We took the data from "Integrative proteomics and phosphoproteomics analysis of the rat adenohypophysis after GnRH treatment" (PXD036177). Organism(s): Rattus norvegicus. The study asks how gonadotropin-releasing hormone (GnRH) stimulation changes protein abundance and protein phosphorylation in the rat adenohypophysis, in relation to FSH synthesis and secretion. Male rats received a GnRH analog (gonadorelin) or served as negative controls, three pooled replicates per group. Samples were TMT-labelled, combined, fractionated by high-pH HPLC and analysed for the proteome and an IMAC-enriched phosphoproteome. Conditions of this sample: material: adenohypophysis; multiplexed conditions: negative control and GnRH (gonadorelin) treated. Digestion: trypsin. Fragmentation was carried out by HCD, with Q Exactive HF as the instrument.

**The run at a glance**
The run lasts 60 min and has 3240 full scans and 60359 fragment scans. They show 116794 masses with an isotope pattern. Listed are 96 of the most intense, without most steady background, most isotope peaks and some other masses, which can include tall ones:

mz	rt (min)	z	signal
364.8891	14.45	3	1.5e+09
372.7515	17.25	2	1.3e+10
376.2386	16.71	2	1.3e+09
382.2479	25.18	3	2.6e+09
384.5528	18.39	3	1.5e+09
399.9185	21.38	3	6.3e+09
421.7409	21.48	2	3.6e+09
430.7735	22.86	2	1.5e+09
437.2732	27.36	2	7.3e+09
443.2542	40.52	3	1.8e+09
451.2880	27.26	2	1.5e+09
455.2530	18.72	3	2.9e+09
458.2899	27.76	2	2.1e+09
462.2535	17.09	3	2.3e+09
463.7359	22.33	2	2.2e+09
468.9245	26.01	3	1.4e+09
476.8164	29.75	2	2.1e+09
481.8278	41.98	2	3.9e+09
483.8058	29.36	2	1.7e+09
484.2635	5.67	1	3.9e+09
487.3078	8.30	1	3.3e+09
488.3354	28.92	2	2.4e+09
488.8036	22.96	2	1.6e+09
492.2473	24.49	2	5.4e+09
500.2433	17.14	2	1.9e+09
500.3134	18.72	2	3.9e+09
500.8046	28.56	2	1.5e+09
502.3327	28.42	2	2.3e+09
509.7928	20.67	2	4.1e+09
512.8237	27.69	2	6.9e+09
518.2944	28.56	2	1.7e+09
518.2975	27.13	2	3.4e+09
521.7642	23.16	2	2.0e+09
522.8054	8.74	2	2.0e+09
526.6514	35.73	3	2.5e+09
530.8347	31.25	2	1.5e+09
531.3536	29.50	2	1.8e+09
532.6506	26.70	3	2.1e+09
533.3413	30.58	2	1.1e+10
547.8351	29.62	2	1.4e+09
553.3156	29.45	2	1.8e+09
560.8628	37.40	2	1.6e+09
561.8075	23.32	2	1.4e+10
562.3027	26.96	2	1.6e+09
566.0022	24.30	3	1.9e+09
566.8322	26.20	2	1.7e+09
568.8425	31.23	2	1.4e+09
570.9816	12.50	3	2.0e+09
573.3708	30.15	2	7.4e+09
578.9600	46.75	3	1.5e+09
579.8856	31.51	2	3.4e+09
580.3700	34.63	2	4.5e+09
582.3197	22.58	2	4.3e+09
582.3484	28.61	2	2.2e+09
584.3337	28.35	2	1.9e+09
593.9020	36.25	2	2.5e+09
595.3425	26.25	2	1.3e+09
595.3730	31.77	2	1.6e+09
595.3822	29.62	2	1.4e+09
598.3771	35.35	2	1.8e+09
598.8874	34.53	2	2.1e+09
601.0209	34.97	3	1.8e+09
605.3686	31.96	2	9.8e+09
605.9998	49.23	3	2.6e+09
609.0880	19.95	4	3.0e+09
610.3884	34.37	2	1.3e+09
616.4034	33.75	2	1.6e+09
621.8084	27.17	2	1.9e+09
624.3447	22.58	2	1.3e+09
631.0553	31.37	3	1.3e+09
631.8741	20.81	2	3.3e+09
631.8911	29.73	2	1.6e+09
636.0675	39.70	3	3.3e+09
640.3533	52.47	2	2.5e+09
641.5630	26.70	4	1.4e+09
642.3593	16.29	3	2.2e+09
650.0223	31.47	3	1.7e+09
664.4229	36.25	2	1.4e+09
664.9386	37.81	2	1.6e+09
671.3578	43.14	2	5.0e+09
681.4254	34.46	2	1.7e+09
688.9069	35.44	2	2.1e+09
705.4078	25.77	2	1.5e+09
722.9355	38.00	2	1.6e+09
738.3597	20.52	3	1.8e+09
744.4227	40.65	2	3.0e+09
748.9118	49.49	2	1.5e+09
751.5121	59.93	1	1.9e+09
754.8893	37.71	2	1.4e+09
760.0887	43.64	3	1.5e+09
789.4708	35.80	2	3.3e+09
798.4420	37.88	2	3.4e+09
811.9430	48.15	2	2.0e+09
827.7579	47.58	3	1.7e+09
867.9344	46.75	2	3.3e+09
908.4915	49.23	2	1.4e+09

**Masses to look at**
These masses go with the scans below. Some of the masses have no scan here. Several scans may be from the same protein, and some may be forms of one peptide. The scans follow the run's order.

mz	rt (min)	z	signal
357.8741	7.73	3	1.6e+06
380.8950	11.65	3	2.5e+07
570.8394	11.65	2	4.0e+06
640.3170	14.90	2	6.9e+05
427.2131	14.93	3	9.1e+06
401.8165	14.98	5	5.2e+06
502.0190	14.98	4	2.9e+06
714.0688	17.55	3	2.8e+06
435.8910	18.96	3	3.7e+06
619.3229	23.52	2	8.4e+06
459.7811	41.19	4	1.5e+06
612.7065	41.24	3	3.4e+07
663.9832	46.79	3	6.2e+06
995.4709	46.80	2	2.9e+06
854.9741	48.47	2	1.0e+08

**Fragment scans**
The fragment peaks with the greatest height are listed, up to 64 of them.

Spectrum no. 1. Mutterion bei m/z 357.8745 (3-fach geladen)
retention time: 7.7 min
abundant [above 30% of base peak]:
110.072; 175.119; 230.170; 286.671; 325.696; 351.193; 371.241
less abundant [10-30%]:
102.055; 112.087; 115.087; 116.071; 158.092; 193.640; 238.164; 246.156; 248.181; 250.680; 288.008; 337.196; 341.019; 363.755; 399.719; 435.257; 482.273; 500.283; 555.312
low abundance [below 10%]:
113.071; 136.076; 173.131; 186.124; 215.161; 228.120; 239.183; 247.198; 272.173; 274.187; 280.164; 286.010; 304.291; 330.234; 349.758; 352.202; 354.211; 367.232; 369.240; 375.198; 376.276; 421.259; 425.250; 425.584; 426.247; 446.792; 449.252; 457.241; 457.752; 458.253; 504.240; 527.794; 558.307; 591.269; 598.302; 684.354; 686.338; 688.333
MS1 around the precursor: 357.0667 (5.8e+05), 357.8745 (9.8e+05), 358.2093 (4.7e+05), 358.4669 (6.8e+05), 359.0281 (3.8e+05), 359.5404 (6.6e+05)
Ions assigned:
- 175.12: y1 +R
- 274.19: y2 +V
- 371.24: y3 +P
- 186.12: y3++
- 500.28: y4 +E
- 193.64: b1++ +[TMT6plex]-R
- 286.67: b3++ +AD
- 351.19: b4++ +E
- 399.72: b5++ +P
- 449.25: b6++ +V
- 158.09: y1-NH3
- 354.21: y3-NH3
- 482.27: y4-H2O
- 555.31: b3-NH3
- 684.35: b4-NH3
- 352.20: precursor-NH3+++
- 102.06: immonium E
- 112.09: immonium R-NH3
- 230.17: cleaved tag
Suggested sequence: [TMT6plex]-RADEPVR (prob. 95%)
Source protein: LLGL scribble cell polarity complex component 2 (Llgl2, A0A8I5Y153)

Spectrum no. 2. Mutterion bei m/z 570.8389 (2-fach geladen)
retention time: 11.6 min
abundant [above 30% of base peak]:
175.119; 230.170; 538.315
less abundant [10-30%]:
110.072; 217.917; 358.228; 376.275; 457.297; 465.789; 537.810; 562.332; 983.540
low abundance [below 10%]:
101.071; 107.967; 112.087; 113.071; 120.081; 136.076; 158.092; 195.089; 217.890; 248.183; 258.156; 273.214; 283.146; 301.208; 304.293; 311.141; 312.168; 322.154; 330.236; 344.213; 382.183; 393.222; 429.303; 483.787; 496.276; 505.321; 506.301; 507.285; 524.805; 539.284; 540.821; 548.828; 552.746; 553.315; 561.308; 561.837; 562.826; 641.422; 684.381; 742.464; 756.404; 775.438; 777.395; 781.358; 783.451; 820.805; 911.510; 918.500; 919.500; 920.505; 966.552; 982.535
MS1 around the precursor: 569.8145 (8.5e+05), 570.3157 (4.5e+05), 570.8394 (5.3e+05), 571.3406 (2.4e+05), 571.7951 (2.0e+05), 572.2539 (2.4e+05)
Ions assigned:
- 175.12: y1 +R
- 684.38: y6
- 783.45: y7 +V
- 358.23: b1 +[TMT6plex]-Q
- 457.30: b2 +V
- 641.42: b4 +LA
- 742.46: b5 +T
- 966.55: b7 +HS
- 483.79: b7++
- 158.09: y1-NH3
- 382.18: y3-NH3
- 330.24: a1
- 429.30: a2
- 561.84: precursor-H2O++
- 562.33: precursor-NH3++
- 101.07: immonium Q
- 110.07: immonium H
- 112.09: immonium R-NH3
- 230.17: cleaved tag
Suggested sequence: [TMT6plex]-QVLATHSR (prob. 95%)
Source protein: Mitochondrial-processing peptidase subunit alpha (Pmpca, P20069)

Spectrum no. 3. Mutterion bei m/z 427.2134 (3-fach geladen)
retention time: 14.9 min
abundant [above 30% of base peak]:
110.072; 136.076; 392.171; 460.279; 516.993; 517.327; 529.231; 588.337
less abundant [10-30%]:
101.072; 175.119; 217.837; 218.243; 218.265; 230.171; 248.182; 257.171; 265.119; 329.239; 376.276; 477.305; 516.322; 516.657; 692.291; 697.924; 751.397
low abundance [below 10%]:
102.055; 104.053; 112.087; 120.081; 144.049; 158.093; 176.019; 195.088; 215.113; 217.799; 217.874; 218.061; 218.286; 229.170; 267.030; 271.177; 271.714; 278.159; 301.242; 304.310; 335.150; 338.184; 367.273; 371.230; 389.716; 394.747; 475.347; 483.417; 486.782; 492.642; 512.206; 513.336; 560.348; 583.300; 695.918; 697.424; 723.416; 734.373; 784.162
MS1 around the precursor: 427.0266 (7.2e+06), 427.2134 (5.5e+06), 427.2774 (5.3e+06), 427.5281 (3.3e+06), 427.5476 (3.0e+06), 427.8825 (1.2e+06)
Ions assigned:
- 175.12: y1 +R
- 335.15: y2 +C[Carbamidomethyl]
- 392.17: y3 +G
- 529.23: y4 +H
- 265.12: y4++
- 692.29: y5 +Y
- 329.24: b1 +[TMT6plex]-V
- 460.28: b2 +M
- 588.34: b3 +Q
- 751.40: b4 +Y
- 158.09: y1-NH3
- 512.21: y4-NH3
- 734.37: b4-NH3
- 301.24: a1
- 560.35: a3
- 195.09: internal HG
- 218.06: internal GC[Carbamidomethyl]
- 101.07: immonium Q
- 104.05: immonium M
- 110.07: immonium H
- 112.09: immonium R-NH3
- 136.08: immonium Y
- 230.17: cleaved tag
Suggested sequence: [TMT6plex]-VMQYHGC[Carbamidomethyl]R (prob. 99%)
Source protein: Exosome complex component 10 (Exosc10, D4A1X2)

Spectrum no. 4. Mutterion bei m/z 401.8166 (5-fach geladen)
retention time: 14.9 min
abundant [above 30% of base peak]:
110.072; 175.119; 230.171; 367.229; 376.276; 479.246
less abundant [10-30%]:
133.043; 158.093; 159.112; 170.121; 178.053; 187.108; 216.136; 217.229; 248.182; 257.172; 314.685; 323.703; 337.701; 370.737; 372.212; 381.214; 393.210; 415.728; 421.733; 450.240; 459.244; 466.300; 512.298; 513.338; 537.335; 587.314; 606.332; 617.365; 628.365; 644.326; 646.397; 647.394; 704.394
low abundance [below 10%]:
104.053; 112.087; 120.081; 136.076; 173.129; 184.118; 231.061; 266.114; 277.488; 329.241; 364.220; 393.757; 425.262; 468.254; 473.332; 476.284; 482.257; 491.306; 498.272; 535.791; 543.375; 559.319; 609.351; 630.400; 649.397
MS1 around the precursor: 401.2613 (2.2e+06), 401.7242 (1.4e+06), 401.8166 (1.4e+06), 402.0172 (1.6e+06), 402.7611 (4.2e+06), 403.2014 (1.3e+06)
Ions assigned:
- 376.28: y1 +K[TMT6plex]
- 513.34: y2 +H
- 257.17: y2++
- 628.37: y3 +D
- 314.69: y3++
- 364.22: y4++ +V
- 421.73: y5++ +D
- 479.25: y6++ +D
- 535.79: y7++ +L
- 367.23: b1 +[TMT6plex]-H
- 184.12: b1++
- 466.30: b2 +V
- 537.34: b3 +A
- 337.70: b4++ +H
- 381.21: b5++ +S
- 468.25: b7++ +SS
- 372.21: b5-H2O++
- 415.73: b6-H2O++
- 459.24: b7-H2O++
- 231.06: internal DD
- 110.07: immonium H
- 230.17: cleaved tag
Suggested sequence: [TMT6plex]-HVAHSSSLDDVDHK[TMT6plex] (prob. 99%)
Source protein: Stromal interaction molecule 1 (Stim1, P84903)

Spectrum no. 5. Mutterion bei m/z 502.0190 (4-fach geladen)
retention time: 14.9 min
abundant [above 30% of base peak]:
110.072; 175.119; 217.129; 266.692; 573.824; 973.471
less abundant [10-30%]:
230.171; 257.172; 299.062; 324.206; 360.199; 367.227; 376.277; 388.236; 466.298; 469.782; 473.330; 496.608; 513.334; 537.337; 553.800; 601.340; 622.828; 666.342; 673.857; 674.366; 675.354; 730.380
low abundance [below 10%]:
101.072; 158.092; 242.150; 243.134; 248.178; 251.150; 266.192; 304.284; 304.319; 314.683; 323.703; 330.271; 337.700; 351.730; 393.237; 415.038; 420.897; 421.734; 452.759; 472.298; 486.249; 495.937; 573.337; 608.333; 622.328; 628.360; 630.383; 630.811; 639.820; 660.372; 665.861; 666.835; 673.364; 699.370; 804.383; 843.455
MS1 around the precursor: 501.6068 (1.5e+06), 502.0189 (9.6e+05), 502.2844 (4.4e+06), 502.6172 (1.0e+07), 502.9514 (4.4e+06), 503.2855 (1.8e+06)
The same neutral mass as scan 4, at another charge and at about the same time. The peaks in common include scan 4's b3, b4++, y1, y2, y2++, y3, y3++ and y5++.
Ions assigned:
- 376.28: y1 +K[TMT6plex]
- 513.33: y2 +H
- 257.17: y2++
- 628.36: y3 +D
- 314.68: y3++
- 421.73: y5++ +DV
- 622.83: y9++
- 666.34: y10++ +S
- 367.23: b1 +[TMT6plex]-H
- 466.30: b2 +V
- 537.34: b3 +A
- 337.70: b4++ +H
- 639.82: b10++
- 630.81: b10-H2O++
- 110.07: immonium H
- 230.17: cleaved tag
Suggested sequence: [TMT6plex]-HVAHSSSLDDVDHK[TMT6plex] (prob. 99%)
Source protein: Stromal interaction molecule 1 (Stim1, P84903)

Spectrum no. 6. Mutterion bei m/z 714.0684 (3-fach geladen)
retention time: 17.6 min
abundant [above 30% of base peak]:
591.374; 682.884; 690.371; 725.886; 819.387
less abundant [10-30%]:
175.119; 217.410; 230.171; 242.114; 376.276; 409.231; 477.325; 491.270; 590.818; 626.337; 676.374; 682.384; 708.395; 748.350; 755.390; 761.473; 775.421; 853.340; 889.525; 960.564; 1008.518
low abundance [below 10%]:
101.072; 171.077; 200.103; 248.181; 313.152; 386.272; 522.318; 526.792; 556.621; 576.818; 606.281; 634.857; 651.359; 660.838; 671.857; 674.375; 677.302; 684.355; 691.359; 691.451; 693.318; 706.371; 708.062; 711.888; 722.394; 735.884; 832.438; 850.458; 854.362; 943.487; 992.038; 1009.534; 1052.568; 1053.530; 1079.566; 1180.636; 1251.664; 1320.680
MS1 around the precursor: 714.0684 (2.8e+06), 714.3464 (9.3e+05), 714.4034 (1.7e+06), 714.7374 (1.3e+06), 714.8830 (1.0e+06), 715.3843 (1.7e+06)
Ions assigned:
- 376.28: y1 +K[TMT6plex]
- 477.33: y2 +T
- 591.37: y3 +N
- 761.47: y5 +AV
- 889.53: y6 +Q
- 960.56: y7 +A
- 386.27: b1 +[TMT6plex]-R
- 491.27: b8++
- 1052.57: b9 +A
- 526.79: b9++
- 1180.64: b10 +Q
- 590.82: b10++
- 1251.66: b11 +A
- 626.34: b11++
- 690.37: b12++ +Q
- 725.89: b13++ +A
- 775.42: b14++ +V
- 832.44: b15++ +N
- 708.06: precursor-H2O+++
- 708.40: precursor-NH3+++
- 200.10: internal AQ
- 313.15: internal GGPT
- 101.07: immonium Q
- 230.17: cleaved tag
Suggested sequence: [TMT6plex]-RPGGPTGEAQAQAVNTK[TMT6plex] (prob. 99%)
Source protein: LLGL scribble cell polarity complex component 2 (Llgl2, A0A8I5Y153)

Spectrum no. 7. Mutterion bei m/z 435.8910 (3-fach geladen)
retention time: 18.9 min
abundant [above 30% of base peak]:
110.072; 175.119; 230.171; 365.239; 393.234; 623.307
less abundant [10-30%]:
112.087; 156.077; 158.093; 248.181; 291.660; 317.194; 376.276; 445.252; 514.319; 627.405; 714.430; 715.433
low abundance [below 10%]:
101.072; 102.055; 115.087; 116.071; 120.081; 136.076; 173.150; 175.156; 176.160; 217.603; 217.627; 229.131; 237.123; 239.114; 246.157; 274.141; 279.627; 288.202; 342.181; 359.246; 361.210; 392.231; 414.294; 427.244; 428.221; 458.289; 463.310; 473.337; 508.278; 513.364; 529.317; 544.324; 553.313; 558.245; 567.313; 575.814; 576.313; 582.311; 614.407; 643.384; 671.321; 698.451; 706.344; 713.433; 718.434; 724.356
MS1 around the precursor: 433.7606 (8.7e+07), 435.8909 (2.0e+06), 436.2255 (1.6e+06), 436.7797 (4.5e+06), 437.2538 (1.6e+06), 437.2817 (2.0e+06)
Ions assigned:
- 175.12: y1 +R
- 246.16: y2 +A
- 317.19: y3 +A
- 445.25: y4 +Q
- 582.31: y5 +H
- 291.66: y5++
- 342.18: y6++ +T
- 361.21: b1 +[TMT6plex]-M
- 508.28: b2 +F
- 623.31: b3 +D
- 724.36: b4 +T
- 158.09: y1-NH3
- 229.13: y2-NH3
- 427.24: y4-H2O
- 428.22: y4-NH3
- 706.34: b4-H2O
- 101.07: immonium Q
- 110.07: immonium H
- 112.09: immonium R-NH3
- 120.08: immonium F
- 230.17: cleaved tag
Suggested sequence: [TMT6plex]-MFDTHQAAR (prob. 99%)
Source protein: Exosome complex component 10 (Exosc10, D4A1X2)

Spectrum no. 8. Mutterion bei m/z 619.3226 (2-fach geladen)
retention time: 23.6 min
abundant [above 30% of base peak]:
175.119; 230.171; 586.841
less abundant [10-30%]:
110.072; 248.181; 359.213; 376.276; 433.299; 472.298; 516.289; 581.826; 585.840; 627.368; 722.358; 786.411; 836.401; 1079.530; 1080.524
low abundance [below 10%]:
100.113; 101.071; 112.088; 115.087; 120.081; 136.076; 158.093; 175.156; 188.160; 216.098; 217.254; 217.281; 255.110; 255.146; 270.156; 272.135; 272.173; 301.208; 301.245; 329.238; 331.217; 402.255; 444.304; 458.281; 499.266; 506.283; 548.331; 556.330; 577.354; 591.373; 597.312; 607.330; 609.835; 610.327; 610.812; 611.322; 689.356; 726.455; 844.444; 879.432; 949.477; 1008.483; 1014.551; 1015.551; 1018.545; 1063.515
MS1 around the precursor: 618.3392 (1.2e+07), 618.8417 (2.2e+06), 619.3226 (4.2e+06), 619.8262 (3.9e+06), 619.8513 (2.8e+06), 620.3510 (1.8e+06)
Ions assigned:
- 175.12: y1 +R
- 516.29: y4 +NIN
- 879.43: y7 +FTD
- 359.21: b1 +[TMT6plex]-E
- 506.28: b2 +F
- 607.33: b3 +T
- 722.36: b4 +D
- 836.40: b5 +N
- 949.48: b6 +I
- 158.09: y1-NH3
- 272.14: y2-NH3
- 499.27: y4-NH3
- 331.22: a1
- 610.81: precursor-NH3++
- 112.09: immonium R-NH3
- 120.08: immonium F
- 230.17: cleaved tag
Suggested sequence: [TMT6plex]-EFTDNINR (prob. 99%)
Source protein: Iron-sulfur cluster co-chaperone protein HscB (Hscb, D3ZME7)

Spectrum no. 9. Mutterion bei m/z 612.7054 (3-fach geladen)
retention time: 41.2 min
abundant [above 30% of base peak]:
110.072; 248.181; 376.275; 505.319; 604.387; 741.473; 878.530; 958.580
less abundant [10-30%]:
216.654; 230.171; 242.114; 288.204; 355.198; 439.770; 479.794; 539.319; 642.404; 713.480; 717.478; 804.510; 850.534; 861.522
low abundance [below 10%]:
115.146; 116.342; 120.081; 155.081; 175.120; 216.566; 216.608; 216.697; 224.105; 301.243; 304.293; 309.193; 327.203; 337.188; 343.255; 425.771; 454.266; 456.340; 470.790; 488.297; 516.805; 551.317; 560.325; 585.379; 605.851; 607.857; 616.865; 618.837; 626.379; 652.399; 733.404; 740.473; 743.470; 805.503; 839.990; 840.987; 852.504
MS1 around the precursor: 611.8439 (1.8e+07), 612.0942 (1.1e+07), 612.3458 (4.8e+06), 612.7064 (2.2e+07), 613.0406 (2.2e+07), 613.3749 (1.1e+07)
Ions assigned:
- 376.28: y1 +K[TMT6plex]
- 505.32: y2 +E
- 604.39: y3 +V
- 717.48: y4 +L
- 804.51: y5 +S
- 861.52: y6 +G
- 958.58: y7 +P
- 479.79: y7++
- 343.26: b1 +[TMT6plex]-L
- 456.34: b2 +I
- 585.38: b3 +E
- 642.40: b4 +G
- 741.47: b5 +V
- 878.53: b6 +H
- 439.77: b6++
- 488.30: b7++ +P
- 516.81: b8++ +G
- 560.33: b9++ +S
- 616.87: b10++ +L
- 470.79: y7-H2O++
- 539.32: y8-H2O++
- 551.32: b9-H2O++
- 607.86: b10-H2O++
- 713.48: a5
- 850.53: a6
- 155.08: internal PG
- 224.11: internal PGS-H2O
- 242.11: internal PGS
- 355.20: internal PGSL
- 454.27: internal PGSLV
- 110.07: immonium H
- 230.17: cleaved tag
Suggested sequence: [TMT6plex]-LIEGVHPGSLVEK[TMT6plex] (prob. 99%)
Source protein: Stromal interaction molecule 1 (Stim1, P84903)

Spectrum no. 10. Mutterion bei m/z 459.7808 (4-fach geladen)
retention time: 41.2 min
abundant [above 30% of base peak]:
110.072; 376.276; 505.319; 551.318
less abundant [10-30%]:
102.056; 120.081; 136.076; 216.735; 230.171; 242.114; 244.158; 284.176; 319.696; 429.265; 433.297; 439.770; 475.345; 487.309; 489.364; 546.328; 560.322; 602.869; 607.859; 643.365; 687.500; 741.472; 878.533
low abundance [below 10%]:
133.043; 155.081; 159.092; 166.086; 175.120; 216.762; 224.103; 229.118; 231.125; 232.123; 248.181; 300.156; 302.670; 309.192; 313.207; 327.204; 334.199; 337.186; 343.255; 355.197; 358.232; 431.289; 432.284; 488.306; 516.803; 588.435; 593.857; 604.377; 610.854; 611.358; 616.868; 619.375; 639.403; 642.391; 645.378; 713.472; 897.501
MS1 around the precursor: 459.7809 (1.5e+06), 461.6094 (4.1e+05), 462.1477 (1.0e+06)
Same neutral mass as scan 9, at another charge and at about the same time. Recurring here: that scan's b6, b6++, b8++, b9++, b10++, y1, y2 and y3.
Ions assigned:
- 376.28: y1 +K[TMT6plex]
- 505.32: y2 +E
- 604.38: y3 +V
- 343.26: b1 +[TMT6plex]-L
- 741.47: b5
- 878.53: b6 +H
- 439.77: b6++
- 516.80: b8++ +PG
- 560.32: b9++ +S
- 616.87: b10++ +L
- 487.31: y2-H2O
- 244.16: y2-H2O++
- 551.32: b9-H2O++
- 607.86: b10-H2O++
- 713.47: a5
- 155.08: internal PG
- 224.10: internal PGS-H2O
- 229.12: internal VE
- 242.11: internal PGS
- 300.16: internal IEG
- 355.20: internal PGSL
- 102.06: immonium E
- 110.07: immonium H
- 230.17: cleaved tag
Suggested sequence: [TMT6plex]-LIEGVHPGSLVEK[TMT6plex] (prob. 99%)
Source protein: Stromal interaction molecule 1 (Stim1, P84903)

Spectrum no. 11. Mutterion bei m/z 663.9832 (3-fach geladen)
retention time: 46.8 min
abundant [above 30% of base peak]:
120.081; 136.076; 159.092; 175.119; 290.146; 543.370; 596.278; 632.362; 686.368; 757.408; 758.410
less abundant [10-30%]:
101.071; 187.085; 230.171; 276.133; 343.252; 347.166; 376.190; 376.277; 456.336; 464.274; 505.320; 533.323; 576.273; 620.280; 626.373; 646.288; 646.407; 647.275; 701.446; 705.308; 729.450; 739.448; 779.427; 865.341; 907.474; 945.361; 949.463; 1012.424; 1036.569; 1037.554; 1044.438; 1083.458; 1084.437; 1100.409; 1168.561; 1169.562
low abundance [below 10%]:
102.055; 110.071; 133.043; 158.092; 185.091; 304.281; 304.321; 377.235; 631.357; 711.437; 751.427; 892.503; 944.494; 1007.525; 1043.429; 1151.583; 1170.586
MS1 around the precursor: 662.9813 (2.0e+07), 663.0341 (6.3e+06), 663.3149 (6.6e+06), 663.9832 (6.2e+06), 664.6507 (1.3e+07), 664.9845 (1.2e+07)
Ions assigned:
- 175.12: y1 +R
- 290.15: y2 +D
- 347.17: y3 +G
- 576.27: y5 +TQ
- 705.31: y6 +E
- 865.34: y7 +C[Carbamidomethyl]
- 1012.42: y8 +F
- 1083.46: y9 +A
- 464.27: b2 +[TMT6plex]-SF
- 632.36: b4 +PA
- 779.43: b5 +F
- 907.47: b6 +Q
- 158.09: y1-NH3
- 533.32: a3
- 101.07: immonium Q
- 102.06: immonium E
- 120.08: immonium F
- 133.04: immonium C(cam)
- 230.17: cleaved tag
Suggested sequence: [TMT6plex]-SFPAFQAFC[Carbamidomethyl]ETQGDR (prob. 99%)
Source protein: Exosome complex component 10 (Exosc10, D4A1X2)

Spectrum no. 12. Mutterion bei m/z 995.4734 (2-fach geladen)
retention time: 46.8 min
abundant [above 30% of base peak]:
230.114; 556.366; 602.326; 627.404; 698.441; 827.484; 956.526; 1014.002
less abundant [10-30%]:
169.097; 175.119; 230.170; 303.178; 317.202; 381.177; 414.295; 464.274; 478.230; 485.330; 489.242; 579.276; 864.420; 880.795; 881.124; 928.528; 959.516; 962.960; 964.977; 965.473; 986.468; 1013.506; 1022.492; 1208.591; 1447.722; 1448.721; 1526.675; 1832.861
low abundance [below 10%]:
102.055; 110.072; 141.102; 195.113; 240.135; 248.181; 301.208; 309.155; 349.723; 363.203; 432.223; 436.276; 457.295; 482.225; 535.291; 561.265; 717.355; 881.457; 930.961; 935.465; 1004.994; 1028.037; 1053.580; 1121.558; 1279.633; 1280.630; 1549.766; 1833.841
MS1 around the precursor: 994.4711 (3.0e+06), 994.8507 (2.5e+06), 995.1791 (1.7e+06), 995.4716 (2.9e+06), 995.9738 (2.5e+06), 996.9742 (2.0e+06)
Ions assigned:
- 175.12: y1 +R
- 1526.68: y13
- 317.20: b1 +[TMT6plex]-S
- 464.27: b2 +F
- 436.28: a2
- 986.47: precursor-H2O++
- 102.06: immonium E
- 230.17: cleaved tag
Suggested sequence: [TMT6plex]-SFPAFQAFC[Carbamidomethyl]ETQGDR (prob. 60%)
Source protein: Exosome complex component 10 (Exosc10, D4A1X2), if the peptide is right
Probable co-eluting peptide: [TMT6plex]-ALAAAAEEPPPADTPAASVSAFDLGEQR (3+, m/z 994.51): y2 303.18, y3 432.22, b3 485.33, y4 489.24, b4 556.37, y5 602.33, b5 627.40, b6 698.44, y6 717.36, b7 827.48, y7 864.42, b8 956.53, y9 1022.49, b9 1053.58, y10 1121.56, y11 1208.59, y12 1279.63, y14 1447.72

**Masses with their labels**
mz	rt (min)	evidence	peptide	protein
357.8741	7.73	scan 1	[TMT6plex]-RADEPVR	Llgl2
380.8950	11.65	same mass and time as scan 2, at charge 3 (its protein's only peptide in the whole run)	[TMT6plex]-QVLATHSR	Pmpca (rests on one peptide)
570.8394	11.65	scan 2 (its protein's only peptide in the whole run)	[TMT6plex]-QVLATHSR	Pmpca (rests on one peptide)
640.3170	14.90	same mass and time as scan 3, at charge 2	[TMT6plex]-VMQYHGC[Carbamidomethyl]R	Exosc10
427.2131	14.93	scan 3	[TMT6plex]-VMQYHGC[Carbamidomethyl]R	Exosc10
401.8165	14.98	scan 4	[TMT6plex]-HVAHSSSLDDVDHK[TMT6plex]	Stim1
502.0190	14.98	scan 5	[TMT6plex]-HVAHSSSLDDVDHK[TMT6plex]	Stim1
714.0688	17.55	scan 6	[TMT6plex]-RPGGPTGEAQAQAVNTK[TMT6plex]	Llgl2
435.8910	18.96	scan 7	[TMT6plex]-MFDTHQAAR	Exosc10
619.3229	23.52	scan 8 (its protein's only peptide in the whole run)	[TMT6plex]-EFTDNINR	Hscb (rests on one peptide)
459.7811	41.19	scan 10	[TMT6plex]-LIEGVHPGSLVEK[TMT6plex]	Stim1
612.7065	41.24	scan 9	[TMT6plex]-LIEGVHPGSLVEK[TMT6plex]	Stim1
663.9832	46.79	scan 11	[TMT6plex]-SFPAFQAFC[Carbamidomethyl]ETQGDR	Exosc10
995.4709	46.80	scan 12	[TMT6plex]-SFPAFQAFC[Carbamidomethyl]ETQGDR (uncertain)	Exosc10, if the peptide is right
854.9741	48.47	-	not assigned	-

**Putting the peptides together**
- Scans 1 and 6: 2 peptides of LLGL scribble cell polarity complex component 2 (Llgl2, A0A8I5Y153). These scans cover residues 719-735 and 808-814 of its 1081 residues.
- Scans 3, 7 and 11: 3 peptides of Exosome complex component 10 (Exosc10, D4A1X2). These scans cover residues 65-79, 87-94 and 386-394 of its 885 residues. Scan 12 may belong here too.
- Scans 4, 5, 9 and 10: 2 peptides of Stromal interaction molecule 1 (Stim1, P84903). These scans cover residues 395-408 and 559-571 of its 685 residues.